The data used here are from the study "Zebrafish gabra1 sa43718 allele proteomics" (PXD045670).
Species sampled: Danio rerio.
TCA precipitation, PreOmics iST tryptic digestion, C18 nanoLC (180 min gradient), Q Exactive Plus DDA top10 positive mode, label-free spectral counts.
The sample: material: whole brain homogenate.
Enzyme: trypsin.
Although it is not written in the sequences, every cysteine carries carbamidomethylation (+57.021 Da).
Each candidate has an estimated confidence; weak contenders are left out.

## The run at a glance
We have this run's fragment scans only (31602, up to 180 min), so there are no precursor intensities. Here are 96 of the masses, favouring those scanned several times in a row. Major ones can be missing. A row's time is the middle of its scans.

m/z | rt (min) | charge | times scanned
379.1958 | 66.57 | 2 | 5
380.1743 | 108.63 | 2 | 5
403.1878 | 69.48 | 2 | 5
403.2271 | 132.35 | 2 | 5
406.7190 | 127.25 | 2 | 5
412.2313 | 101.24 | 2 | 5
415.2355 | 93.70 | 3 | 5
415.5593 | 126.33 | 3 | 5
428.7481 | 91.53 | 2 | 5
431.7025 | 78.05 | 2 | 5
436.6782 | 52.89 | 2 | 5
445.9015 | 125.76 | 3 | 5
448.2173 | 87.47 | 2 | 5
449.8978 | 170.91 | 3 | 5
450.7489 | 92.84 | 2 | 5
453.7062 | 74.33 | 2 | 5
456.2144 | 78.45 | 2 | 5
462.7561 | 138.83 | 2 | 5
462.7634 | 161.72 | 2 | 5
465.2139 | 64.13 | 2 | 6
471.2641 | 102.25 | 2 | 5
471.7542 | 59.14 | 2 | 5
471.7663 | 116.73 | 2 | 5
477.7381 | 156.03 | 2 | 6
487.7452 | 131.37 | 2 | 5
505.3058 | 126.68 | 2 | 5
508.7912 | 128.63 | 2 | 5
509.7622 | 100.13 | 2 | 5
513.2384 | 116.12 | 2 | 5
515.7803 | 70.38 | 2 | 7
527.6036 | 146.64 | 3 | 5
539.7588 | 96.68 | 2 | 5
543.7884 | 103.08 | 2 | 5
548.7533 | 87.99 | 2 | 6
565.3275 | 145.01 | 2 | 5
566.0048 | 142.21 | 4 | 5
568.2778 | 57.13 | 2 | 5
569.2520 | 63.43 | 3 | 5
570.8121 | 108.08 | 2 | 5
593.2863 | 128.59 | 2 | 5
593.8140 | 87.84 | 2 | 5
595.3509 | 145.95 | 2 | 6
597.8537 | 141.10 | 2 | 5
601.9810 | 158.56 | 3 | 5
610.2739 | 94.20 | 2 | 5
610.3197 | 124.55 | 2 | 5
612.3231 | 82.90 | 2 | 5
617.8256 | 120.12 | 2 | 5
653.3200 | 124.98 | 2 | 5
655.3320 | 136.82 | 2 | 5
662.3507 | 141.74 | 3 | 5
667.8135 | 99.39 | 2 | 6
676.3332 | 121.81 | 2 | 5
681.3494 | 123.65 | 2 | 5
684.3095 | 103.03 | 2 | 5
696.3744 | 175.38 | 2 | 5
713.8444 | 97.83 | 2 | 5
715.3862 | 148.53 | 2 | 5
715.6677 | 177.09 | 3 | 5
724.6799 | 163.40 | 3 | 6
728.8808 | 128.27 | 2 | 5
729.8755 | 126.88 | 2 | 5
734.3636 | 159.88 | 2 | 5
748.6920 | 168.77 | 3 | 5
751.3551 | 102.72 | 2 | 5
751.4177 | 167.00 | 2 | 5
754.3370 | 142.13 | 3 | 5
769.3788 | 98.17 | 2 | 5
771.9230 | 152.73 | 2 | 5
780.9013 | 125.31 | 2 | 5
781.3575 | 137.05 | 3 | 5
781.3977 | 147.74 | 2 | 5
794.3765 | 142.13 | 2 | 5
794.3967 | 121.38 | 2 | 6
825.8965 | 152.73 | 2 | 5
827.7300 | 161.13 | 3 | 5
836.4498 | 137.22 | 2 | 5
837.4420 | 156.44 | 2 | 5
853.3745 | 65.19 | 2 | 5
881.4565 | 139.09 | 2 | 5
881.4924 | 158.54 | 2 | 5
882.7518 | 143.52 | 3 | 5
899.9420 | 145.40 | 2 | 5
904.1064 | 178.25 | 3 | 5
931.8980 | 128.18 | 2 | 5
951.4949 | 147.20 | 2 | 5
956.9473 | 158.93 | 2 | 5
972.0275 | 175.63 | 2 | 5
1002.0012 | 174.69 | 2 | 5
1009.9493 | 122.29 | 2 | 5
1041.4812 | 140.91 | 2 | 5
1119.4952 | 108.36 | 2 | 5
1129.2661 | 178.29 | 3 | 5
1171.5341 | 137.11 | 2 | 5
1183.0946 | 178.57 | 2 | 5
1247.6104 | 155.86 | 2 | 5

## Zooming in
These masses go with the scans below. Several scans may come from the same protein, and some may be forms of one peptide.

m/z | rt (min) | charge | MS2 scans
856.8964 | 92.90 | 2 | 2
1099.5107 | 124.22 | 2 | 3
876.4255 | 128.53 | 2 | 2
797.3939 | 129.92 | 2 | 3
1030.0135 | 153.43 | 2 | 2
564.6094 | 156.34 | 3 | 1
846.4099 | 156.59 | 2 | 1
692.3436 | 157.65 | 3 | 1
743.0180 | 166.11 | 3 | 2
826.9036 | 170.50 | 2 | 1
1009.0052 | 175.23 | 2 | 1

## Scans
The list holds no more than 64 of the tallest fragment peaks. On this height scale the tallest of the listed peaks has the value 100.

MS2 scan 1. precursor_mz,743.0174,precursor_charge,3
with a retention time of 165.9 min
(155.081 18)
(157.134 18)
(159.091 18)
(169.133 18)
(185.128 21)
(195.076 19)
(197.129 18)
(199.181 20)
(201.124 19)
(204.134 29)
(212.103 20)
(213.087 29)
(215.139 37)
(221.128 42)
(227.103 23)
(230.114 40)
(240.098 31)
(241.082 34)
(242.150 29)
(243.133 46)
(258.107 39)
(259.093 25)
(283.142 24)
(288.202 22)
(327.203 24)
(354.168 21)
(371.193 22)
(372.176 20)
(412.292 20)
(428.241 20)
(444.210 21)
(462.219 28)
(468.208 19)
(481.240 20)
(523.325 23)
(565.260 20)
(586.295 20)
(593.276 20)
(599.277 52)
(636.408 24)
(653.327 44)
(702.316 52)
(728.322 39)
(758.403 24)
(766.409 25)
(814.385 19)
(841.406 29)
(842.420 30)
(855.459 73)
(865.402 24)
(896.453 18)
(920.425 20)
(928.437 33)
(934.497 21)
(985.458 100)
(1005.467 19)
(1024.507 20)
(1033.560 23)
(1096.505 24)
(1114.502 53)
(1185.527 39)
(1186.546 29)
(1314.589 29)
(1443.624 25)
Best match: QEIQTALEEAEGSLEHEEGK (0.99)
Protein: a variant or close relative of Myosin, heavy polypeptide 1.1, skeletal muscle (myhz1.1, B8A568)
Peak assignments: 157.134 = int. AL-CO, 185.128 = int. AL, 201.124 = int. SL, 204.134 = y2+, 215.139 = int. EI-CO, 230.114 = a2+, 240.098 = b2-H2O+, 241.082 = b2-NH3+, 242.150 = int. IQ, 243.133 = int. EI, 258.107 = b2+, 259.093 = int. EE, 354.168 = b3-NH3+, 371.193 = b3+, 372.176 = int. LEE, 444.210 = y4-H2O+, 462.219 = y4+, 481.240 = b4-H2O+, 593.276 = y11++, 599.277 = y5+, 653.327 = b6-H2O+, 728.322 = y6+, 766.409 = b7-H2O+, 841.406 = y7+, 920.425 = y17-NH3++, 928.437 = y8+, 985.458 = y9+, 1114.502 = y10+, 1314.589 = y12+, 1443.624 = y13+

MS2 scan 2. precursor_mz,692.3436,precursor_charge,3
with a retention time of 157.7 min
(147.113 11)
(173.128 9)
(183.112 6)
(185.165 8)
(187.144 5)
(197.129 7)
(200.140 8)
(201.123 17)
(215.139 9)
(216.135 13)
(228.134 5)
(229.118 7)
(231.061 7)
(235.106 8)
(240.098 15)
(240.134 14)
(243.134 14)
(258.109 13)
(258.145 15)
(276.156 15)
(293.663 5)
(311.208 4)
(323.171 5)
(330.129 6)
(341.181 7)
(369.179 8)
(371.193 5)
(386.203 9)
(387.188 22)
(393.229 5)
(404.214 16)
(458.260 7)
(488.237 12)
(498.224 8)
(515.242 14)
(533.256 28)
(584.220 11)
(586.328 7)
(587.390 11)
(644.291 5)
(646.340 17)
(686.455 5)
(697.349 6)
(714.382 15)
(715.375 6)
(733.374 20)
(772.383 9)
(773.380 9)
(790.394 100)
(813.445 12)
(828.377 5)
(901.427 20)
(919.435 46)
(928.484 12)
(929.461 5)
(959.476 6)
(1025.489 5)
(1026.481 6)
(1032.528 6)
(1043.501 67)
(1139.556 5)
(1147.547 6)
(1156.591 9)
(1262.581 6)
Best match: SKLEQQVDDLEGSLEQEK (0.99)
Protein: a variant or close relative of Myosin, heavy polypeptide 1.1, skeletal muscle (myhz1.1, B8A568)
Peak assignments: 147.113 = y1+, 173.128 = int. SL-CO, 183.112 = int. SL-H2O, 200.140 = int. QV-CO, 201.123 = int. SL, 215.139 = int. LE-CO, 216.135 = b2+, 228.134 = int. QV, 229.118 = int. DL, 231.061 = int. DD, 240.098 = int. EQ-H2O, 243.134 = int. LE, 258.109 = int. EQ, 258.145 = y2-H2O+, 276.156 = y2+, 293.663 = b5++, 311.208 = b3-H2O+, 330.129 = int. VDD, 371.193 = int. LEQ, 386.203 = y3-H2O+, 387.188 = y3-NH3+, 404.214 = y3+, 458.260 = b4+, 515.242 = y4-H2O+, 533.256 = y4+, 646.340 = y5+, 697.349 = b6-NH3+, 714.382 = b6+, 733.374 = y6+, 772.383 = y7-H2O+, 790.394 = y7+, 813.445 = b7+, 901.427 = y8-H2O+, 919.435 = y8+, 1025.489 = b9-H2O+, 1026.481 = b9-NH3+, 1032.528 = y9+, 1043.501 = b9+, 1139.556 = b10-NH3+, 1147.547 = y10+, 1156.591 = b10+, 1262.581 = y11+

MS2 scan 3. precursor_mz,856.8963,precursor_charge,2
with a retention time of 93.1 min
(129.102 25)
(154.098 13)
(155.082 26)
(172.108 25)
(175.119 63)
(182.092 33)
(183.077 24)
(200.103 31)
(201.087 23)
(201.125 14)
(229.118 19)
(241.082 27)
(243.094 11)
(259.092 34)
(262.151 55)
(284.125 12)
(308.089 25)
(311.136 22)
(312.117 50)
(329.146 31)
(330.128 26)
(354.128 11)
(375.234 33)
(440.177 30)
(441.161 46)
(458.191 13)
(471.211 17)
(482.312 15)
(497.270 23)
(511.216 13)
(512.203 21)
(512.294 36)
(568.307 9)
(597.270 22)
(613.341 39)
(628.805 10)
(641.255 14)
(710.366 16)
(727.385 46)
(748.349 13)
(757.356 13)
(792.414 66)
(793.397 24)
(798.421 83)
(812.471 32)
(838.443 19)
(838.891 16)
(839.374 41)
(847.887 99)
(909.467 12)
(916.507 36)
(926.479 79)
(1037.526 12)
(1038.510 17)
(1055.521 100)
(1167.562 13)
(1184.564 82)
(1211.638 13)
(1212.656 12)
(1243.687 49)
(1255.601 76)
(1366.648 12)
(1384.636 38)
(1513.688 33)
Best match: QAEEAEEQANTHLSR (0.99)
Protein: a variant or close relative of Myosin, heavy polypeptide 1.1, skeletal muscle (myhz1.1, B8A568)
Peak assignments: 172.108 = a2+, 175.119 = y1+, 182.092 = b2-H2O+, 183.077 = b2-NH3+, 200.103 = b2+, 201.087 = int. AE, 201.125 = int. LS, 241.082 = int. EE-H2O, 259.092 = int. EE, 262.151 = y2+, 311.136 = b3-H2O+, 312.117 = b3-NH3+, 329.146 = b3+, 330.128 = int. AEE, 375.234 = y3+, 440.177 = b4-H2O+, 441.161 = b4-NH3+, 458.191 = b4+, 511.216 = b5-H2O+, 512.203 = b5-NH3+, 512.294 = y4+, 613.341 = y5+, 727.385 = y6+, 748.349 = y13-H2O++, 798.421 = y7+, 847.887 = p-H2O++, 926.479 = y8+, 1055.521 = y9+, 1184.564 = y10+, 1255.601 = y11+, 1384.636 = y12+, 1513.688 = y13+

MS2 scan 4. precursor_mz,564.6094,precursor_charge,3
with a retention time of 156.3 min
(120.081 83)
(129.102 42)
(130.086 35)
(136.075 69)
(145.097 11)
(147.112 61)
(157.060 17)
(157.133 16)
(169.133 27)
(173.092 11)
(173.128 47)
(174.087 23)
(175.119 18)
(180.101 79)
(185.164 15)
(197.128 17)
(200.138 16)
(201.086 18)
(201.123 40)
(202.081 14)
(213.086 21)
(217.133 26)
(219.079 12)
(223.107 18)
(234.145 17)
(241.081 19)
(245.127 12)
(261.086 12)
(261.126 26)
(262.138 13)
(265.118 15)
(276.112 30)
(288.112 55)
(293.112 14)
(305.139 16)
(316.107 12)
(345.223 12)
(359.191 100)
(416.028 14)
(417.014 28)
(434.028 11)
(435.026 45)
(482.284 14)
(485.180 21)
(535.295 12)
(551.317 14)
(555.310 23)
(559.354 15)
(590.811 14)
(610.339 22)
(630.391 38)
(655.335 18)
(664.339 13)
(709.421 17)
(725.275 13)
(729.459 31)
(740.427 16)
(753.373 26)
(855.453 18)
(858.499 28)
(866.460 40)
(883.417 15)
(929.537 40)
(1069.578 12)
Best match: NSYEETLDHLETLK (0.45); NSYEETLDHLETIK (0.45)
Leucine and isoleucine cannot be told apart here.
Protein: a variant or close relative of Myosin, heavy polypeptide 1.1, skeletal muscle (myhz1.1, B8A568)
Peak assignments, taking the likeliest candidate: 129.102 = y1-H2O+, 130.086 = y1-NH3+, 136.075 = imm. Y, 147.112 = y1+, 174.087 = a2+, 202.081 = b2+, 535.295 = y9++, 590.811 = y10-H2O++, 655.335 = y11-H2O++, 664.339 = y11++, 740.427 = y6+, 855.453 = y7+, 1069.578 = y9+
Looks chimeric with: SLAEVATLVAR [z=2] - 175.119 = y1+, 201.123 = b2+, 345.223 = y3+, 559.354 = y5+, 630.391 = y6+, 729.459 = y7+, 858.499 = y8+, 929.537 = y9+

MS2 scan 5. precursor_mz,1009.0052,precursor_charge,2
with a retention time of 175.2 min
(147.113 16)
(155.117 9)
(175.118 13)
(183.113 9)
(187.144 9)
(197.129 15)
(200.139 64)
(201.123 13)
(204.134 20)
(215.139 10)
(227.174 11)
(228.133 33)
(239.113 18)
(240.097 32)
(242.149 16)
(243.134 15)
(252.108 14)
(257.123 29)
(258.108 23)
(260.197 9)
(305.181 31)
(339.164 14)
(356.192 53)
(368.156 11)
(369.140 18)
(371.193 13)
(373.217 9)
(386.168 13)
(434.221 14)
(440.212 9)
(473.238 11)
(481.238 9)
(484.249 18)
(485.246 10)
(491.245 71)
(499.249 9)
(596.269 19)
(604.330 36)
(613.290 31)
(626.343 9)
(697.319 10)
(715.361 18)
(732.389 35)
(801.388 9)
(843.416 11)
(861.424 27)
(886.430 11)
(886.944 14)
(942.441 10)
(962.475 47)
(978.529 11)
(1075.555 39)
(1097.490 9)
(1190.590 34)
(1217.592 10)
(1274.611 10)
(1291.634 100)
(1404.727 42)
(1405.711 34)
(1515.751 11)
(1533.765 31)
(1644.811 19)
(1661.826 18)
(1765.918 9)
Best match: NLQQEITDLTEQLGETGK (0.99)
Protein: a variant or close relative of Myosin, heavy polypeptide 1.1, skeletal muscle (myhz1.1, B8A568)
Peak assignments: 147.113 = y1+, 187.144 = int. IT-CO, 197.129 = int. IT-H2O, 200.139 = a2+, 204.134 = y2+, 215.139 = int. IT, 228.133 = b2+, 240.097 = int. QE-H2O, 242.149 = int. LQ, 243.134 = int. EI, 257.123 = int. QQ, 258.108 = int. QE, 305.181 = y3+, 339.164 = b3-NH3+, 356.192 = b3+, 368.156 = int. QQE-H2O, 371.193 = int. QEI, 386.168 = int. QQE, 434.221 = y4+, 473.238 = y5-H2O+, 484.249 = b4+, 491.245 = y5+, 499.249 = int. LQQE, 596.269 = b5-NH3+, 604.330 = y6+, 613.290 = b5+, 715.361 = y7-NH3+, 732.389 = y7+, 843.416 = y8-H2O+, 861.424 = y8+, 886.430 = y16-H2O++, 886.944 = y16-NH3++, 942.441 = b8+, 962.475 = y9+, 1075.555 = y10+, 1190.590 = y11+, 1274.611 = y12-NH3+, 1291.634 = y12+, 1404.727 = y13+, 1515.751 = y14-H2O+, 1533.765 = y14+, 1644.811 = y15-NH3+, 1661.826 = y15+

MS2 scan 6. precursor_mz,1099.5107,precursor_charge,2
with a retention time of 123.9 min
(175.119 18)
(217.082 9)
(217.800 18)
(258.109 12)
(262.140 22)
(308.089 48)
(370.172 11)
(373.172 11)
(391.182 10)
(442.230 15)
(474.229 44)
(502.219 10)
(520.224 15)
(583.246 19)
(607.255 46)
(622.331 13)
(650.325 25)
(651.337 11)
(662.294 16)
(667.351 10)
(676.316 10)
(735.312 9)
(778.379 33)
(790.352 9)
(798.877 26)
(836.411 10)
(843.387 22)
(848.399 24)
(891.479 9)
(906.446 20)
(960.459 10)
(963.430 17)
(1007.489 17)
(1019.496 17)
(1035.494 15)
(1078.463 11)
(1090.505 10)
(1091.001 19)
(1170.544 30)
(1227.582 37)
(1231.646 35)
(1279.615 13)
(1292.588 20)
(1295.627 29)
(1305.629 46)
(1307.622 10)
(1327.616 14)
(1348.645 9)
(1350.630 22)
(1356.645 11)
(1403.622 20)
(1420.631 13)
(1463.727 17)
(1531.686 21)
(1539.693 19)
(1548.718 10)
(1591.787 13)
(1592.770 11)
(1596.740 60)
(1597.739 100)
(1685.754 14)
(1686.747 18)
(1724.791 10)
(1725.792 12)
Best match: ALQEAHQQTLDDLQSEEDK (0.99)
Protein: a variant or close relative of Myosin, heavy polypeptide 1.1, skeletal muscle (myhz1.1, B8A568)
Peak assignments: 262.140 = y2+, 373.172 = y3-H2O+, 391.182 = y3+, 442.230 = b4+, 502.219 = y4-H2O+, 520.224 = y4+, 607.255 = y5+, 622.331 = a6+, 650.325 = b6+, 735.312 = y6+, 778.379 = b7+, 843.387 = y14++, 848.399 = y7+, 906.446 = b8+, 963.430 = y8+, 1007.489 = b9+, 1078.463 = y9+, 1090.505 = p-H2O++, 1091.001 = p-NH3++, 1292.588 = y11+, 1350.630 = b12+, 1403.622 = y12-NH3+, 1420.631 = y12+, 1463.727 = b13+, 1531.686 = y13-NH3+, 1548.718 = y13+, 1591.787 = b14+, 1685.754 = y14+, 1686.747 = y14+ isotope

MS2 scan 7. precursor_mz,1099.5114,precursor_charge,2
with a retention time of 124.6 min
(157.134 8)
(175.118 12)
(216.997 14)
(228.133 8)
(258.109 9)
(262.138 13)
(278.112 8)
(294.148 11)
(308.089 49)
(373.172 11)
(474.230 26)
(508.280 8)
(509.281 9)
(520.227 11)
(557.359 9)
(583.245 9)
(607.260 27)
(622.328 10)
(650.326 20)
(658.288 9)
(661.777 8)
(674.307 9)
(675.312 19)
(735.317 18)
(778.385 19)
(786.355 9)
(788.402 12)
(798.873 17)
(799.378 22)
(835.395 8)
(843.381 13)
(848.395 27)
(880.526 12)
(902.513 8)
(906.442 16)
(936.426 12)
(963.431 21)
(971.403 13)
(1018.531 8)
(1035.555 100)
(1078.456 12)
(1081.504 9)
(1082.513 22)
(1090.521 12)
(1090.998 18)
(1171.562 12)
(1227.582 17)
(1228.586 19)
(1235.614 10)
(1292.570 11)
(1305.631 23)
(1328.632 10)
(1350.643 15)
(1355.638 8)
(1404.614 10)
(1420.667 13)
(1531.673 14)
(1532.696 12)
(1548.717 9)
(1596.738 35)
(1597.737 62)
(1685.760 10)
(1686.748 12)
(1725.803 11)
Same precursor as scan 6. Recurring here: scan 6's y6+, y7+, y8+, y9+, y11+, y13+, y14+ and y14++.
Best match: ALQEAHQQTLDDLQSEEDK (0.99)
Protein: a variant or close relative of Myosin, heavy polypeptide 1.1, skeletal muscle (myhz1.1, B8A568)
Peak assignments: 157.134 = a2+, 262.138 = y2+, 373.172 = y3-H2O+, 520.227 = y4+, 607.260 = y5+, 622.328 = a6+, 650.326 = b6+, 735.317 = y6+, 778.385 = b7+, 843.381 = y14++, 848.395 = y7+, 906.442 = b8+, 963.431 = y8+, 1078.456 = y9+, 1090.521 = p-H2O++, 1090.998 = p-NH3++, 1235.614 = b11+, 1292.570 = y11+, 1350.643 = b12+, 1420.667 = y12+, 1531.673 = y13-NH3+, 1548.717 = y13+, 1685.760 = y14+

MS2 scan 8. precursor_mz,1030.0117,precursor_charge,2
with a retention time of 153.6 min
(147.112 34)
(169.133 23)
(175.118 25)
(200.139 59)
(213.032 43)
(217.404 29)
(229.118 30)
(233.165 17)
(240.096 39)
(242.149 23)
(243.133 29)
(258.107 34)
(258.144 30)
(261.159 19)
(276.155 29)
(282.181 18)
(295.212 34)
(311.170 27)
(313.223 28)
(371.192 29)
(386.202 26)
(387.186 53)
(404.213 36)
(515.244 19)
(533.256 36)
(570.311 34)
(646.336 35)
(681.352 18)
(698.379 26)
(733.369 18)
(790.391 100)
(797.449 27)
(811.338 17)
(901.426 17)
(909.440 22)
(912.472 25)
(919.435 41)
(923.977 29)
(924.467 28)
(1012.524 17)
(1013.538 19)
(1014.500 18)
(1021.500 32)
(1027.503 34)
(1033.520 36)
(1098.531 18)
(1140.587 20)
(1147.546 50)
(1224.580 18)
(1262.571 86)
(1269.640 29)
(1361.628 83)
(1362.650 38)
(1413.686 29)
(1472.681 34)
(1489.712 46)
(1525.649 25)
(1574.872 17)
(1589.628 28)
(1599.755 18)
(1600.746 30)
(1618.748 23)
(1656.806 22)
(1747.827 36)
Best match: AKLEQQVDDLEGSLEQEK (0.99)
Protein: a variant or close relative of Myosin, heavy polypeptide 1.1, skeletal muscle (myhz1.1, B8A568)
Peak assignments: 147.112 = y1+, 200.139 = b2+, 229.118 = int. DL, 240.096 = int. EQ-H2O, 243.133 = int. LE, 258.107 = int. EQ, 258.144 = y2-H2O+, 276.155 = y2+, 295.212 = b3-H2O+, 313.223 = b3+, 371.192 = int. LEQ, 386.202 = y3-H2O+, 387.186 = y3-NH3+, 404.213 = y3+, 515.244 = y4-H2O+, 533.256 = y4+, 646.336 = y5+, 681.352 = b6-NH3+, 698.379 = b6+, 733.369 = y6+, 790.391 = y7+, 797.449 = b7+, 901.426 = y8-H2O+, 912.472 = b8+, 919.435 = y8+, 1014.500 = y9-H2O+, 1021.500 = p-NH3++, 1027.503 = b9+, 1140.587 = b10+, 1147.546 = y10+, 1262.571 = y11+, 1269.640 = b11+, 1361.628 = y12+, 1413.686 = b13+, 1472.681 = y13-NH3+, 1599.755 = y14-H2O+, 1600.746 = y14-H2O+ isotope

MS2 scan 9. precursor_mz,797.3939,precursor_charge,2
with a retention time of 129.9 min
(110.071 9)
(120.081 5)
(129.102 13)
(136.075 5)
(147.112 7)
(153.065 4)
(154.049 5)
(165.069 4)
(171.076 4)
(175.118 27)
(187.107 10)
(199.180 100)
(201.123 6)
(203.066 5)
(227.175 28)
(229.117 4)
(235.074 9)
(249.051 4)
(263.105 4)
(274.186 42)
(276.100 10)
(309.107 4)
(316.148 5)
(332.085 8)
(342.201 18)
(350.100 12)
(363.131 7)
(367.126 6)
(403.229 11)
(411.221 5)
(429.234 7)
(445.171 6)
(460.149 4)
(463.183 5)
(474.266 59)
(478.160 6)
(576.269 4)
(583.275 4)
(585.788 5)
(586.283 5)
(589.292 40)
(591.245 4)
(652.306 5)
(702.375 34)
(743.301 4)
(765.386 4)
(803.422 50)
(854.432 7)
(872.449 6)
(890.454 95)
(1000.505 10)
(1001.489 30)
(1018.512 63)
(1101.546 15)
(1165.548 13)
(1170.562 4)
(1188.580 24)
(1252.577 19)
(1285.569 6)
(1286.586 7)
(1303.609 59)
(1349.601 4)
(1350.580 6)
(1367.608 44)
Best match: IIDSM[+15.9949]QSTLDAEVR (0.99)
Protein: a variant or close relative of Myosin, heavy polypeptide 1.1, skeletal muscle (myhz1.1, B8A568)
Peak assignments: 175.118 = y1+, 199.180 = a2+, 201.123 = int. ID-CO, 203.066 = int. DS, 227.175 = b2+, 229.117 = int. ID, 235.074 = int. SM[+15.9949], 274.186 = y2+, 276.100 = int. M[+15.9949]Q, 316.148 = int. IDS, 342.201 = b3+, 350.100 = int. DSM[+15.9949], 363.131 = int. SM[+15.9949]Q, 403.229 = y3+, 411.221 = b4-H2O+, 429.234 = b4+, 463.183 = int. IDSM[+15.9949], 474.266 = y4+, 478.160 = int. DSM[+15.9949]Q, 576.269 = b5+, 583.275 = y10++, 589.292 = y5+, 702.375 = y6+, 765.386 = p-CH4SO++, 803.422 = y7+, 872.449 = y8-H2O+, 890.454 = y8+, 1000.505 = y9-H2O+, 1001.489 = y9-NH3+, 1018.512 = y9+, 1101.546 = y10-CH4SO+, 1165.548 = y10+, 1188.580 = y11-CH4SO+, 1252.577 = y11+, 1303.609 = y12-CH4SO+, 1349.601 = y12-H2O+, 1350.580 = y12-NH3+, 1367.608 = y12+

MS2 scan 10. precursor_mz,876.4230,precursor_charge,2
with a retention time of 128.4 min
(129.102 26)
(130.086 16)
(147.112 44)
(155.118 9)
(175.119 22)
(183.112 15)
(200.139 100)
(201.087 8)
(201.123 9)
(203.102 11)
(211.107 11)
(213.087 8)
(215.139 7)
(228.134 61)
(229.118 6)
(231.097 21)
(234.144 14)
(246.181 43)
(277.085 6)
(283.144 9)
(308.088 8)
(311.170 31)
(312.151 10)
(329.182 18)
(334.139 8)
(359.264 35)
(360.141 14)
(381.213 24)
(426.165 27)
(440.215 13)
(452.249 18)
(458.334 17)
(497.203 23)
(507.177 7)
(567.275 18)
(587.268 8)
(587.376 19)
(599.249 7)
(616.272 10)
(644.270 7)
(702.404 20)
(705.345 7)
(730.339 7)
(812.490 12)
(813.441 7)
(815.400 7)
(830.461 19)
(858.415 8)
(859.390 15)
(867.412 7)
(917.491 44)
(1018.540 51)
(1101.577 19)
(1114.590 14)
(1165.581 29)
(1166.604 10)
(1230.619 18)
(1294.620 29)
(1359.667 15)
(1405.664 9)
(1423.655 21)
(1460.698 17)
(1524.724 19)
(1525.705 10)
Best match: NLTEEM[+15.9949]TSQDEVIVK (0.99)
Protein: a variant or close relative of Myosin, heavy polypeptide 1.1, skeletal muscle (myhz1.1, B8A568)
Peak assignments: 129.102 = y1-H2O+, 130.086 = y1-NH3+, 147.112 = y1+, 200.139 = a2+, 201.123 = int. EV-CO, 203.102 = int. TE-CO, 211.107 = b2-NH3+, 213.087 = int. TE-H2O, 215.139 = int. LT, 228.134 = b2+, 229.118 = int. EV, 231.097 = int. TE, 246.181 = y2+, 277.085 = int. EM[+15.9949], 311.170 = b3-H2O+, 312.151 = b3-NH3+, 329.182 = b3+, 359.264 = y3+, 360.141 = int. TEE, 440.215 = b4-H2O+, 458.334 = y4+, 507.177 = int. TEEM[+15.9949], 587.268 = b5+, 587.376 = y5+, 702.404 = y6+, 813.441 = y7-NH3+, 830.461 = y7+, 867.412 = p-H2O++, 917.491 = y8+, 1018.540 = y9+, 1101.577 = y10-CH4SO+, 1165.581 = y10+, 1230.619 = y11-CH4SO+, 1294.620 = y11+, 1359.667 = y12-CH4SO+, 1405.664 = y12-H2O+, 1423.655 = y12+, 1524.724 = y13+

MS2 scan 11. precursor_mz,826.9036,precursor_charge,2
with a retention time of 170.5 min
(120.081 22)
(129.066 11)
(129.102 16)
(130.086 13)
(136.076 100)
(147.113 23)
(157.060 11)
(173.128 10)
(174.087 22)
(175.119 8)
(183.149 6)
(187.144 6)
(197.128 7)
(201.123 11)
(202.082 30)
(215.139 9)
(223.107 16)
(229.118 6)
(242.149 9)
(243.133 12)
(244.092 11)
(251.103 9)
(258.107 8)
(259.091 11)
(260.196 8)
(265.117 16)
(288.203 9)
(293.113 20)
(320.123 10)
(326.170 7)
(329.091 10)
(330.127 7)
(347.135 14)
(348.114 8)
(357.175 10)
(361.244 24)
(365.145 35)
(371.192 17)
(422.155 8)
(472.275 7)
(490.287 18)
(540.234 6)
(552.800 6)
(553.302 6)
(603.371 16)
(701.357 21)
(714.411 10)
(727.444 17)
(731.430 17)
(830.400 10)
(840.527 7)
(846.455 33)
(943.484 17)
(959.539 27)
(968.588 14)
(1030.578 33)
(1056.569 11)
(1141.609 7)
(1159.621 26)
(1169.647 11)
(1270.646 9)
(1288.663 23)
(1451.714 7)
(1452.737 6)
Best match: NSYEEALDQLETLK (0.50); NSYEEALDQLETIK (0.50)
Leucine and isoleucine cannot be told apart here.
Protein: a variant or close relative of Myosin, heavy polypeptide 1.1, skeletal muscle (myhz1.1, B8A568)
Peak assignments, taking the likeliest candidate: 129.102 = y1-H2O+, 130.086 = y1-NH3+, 136.076 = imm. Y, 147.113 = y1+, 174.087 = a2+, 187.144 = int. TL-CO, 197.128 = int. TL-H2O, 201.123 = int. LD-CO, 202.082 = b2+, 215.139 = int. TL, 223.107 = int. SY-CO, 229.118 = int. LD, 242.149 = int. QL, 244.092 = int. DQ, 251.103 = int. SY, 259.091 = int. EE, 260.196 = y2+, 265.117 = int. YE-CO, 293.113 = int. YE, 330.127 = int. EEA, 347.135 = b3-H2O+, 348.114 = b3-NH3+, 357.175 = int. LDQ, 361.244 = y3+, 365.145 = b3+, 422.155 = int. YEE, 472.275 = y4-H2O+, 490.287 = y4+, 603.371 = y5+, 731.430 = y6+, 846.455 = y7+, 959.539 = y8+, 1030.578 = y9+, 1141.609 = y10-H2O+, 1159.621 = y10+, 1270.646 = y11-H2O+, 1288.663 = y11+, 1451.714 = y12+
Looks chimeric with: LEQILILEPSNDLR [z=2] - 175.119 = y1+, 243.133 = b2+, 288.203 = y2+, 371.192 = b3+, 701.357 = y6+, 830.400 = y7+, 943.484 = y8+, 1056.569 = y9+, 1169.647 = y10+

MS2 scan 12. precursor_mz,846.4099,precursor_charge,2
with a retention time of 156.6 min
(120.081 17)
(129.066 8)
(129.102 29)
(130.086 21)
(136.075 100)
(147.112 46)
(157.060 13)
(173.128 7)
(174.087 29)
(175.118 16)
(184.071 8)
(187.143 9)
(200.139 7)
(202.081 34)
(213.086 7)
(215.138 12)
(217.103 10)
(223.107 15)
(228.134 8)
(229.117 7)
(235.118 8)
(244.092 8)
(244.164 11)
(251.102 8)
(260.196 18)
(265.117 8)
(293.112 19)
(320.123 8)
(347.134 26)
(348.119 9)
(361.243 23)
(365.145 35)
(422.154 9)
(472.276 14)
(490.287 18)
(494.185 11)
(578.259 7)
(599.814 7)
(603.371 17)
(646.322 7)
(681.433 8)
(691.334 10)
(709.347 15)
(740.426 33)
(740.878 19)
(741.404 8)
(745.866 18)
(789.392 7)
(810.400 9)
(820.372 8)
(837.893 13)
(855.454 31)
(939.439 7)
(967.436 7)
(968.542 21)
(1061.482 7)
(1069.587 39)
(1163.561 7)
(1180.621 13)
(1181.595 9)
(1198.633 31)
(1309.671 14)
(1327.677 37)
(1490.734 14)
Best match: NSYEETLDHLETLK (0.50); NSYEETLDHLETIK (0.50)
Leucine and isoleucine cannot be told apart here.
Protein: a variant or close relative of Myosin, heavy polypeptide 1.1, skeletal muscle (myhz1.1, B8A568)
Peak assignments, taking the likeliest candidate: 129.102 = y1-H2O+, 130.086 = y1-NH3+, 136.075 = imm. Y, 147.112 = y1+, 174.087 = a2+, 184.071 = b2-H2O+, 187.143 = int. TL-CO, 202.081 = b2+, 215.138 = int. TL, 223.107 = int. SY-CO, 229.117 = int. LD, 251.102 = int. SY, 260.196 = y2+, 265.117 = int. YE-CO, 293.112 = int. YE, 347.134 = b3-H2O+, 348.119 = b3-NH3+, 361.243 = y3+, 365.145 = b3+, 422.154 = int. YEE, 472.276 = y4-H2O+, 490.287 = y4+, 494.185 = b4+, 599.814 = y10++, 603.371 = y5+, 740.426 = y6+, 745.866 = y12++, 789.392 = y13++, 837.893 = p-NH3++, 855.454 = y7+, 968.542 = y8+, 1069.587 = y9+, 1180.621 = y10-H2O+, 1181.595 = y10-NH3+, 1198.633 = y10+, 1309.671 = y11-H2O+, 1327.677 = y11+, 1490.734 = y12+

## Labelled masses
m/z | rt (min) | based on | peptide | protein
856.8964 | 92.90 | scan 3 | QAEEAEEQANTHLSR | a variant or close relative of myhz1.1
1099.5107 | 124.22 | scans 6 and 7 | ALQEAHQQTLDDLQSEEDK | a variant or close relative of myhz1.1
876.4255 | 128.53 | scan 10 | NLTEEM[+15.9949]TSQDEVIVK | a variant or close relative of myhz1.1
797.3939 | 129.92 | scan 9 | IIDSM[+15.9949]QSTLDAEVR | a variant or close relative of myhz1.1
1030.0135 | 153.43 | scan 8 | AKLEQQVDDLEGSLEQEK | a variant or close relative of myhz1.1
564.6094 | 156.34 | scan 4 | NSYEETLDHLETLK (I or L uncertain) | a variant or close relative of myhz1.1
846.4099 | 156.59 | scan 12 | NSYEETLDHLETLK (I or L uncertain) | a variant or close relative of myhz1.1
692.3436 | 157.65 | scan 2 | SKLEQQVDDLEGSLEQEK | a variant or close relative of myhz1.1
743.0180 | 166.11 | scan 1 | QEIQTALEEAEGSLEHEEGK | a variant or close relative of myhz1.1
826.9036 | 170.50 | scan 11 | NSYEEALDQLETLK (I or L uncertain) | a variant or close relative of myhz1.1
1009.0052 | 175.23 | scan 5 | NLQQEITDLTEQLGETGK | a variant or close relative of myhz1.1

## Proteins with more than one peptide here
- Scans 1, 2, 3, 4, 5, 6, 7, 8, 9, 10, 11 and 12: 10 peptides of Myosin, heavy polypeptide 1.1, skeletal muscle (myhz1.1, B8A568) or of its close relatives.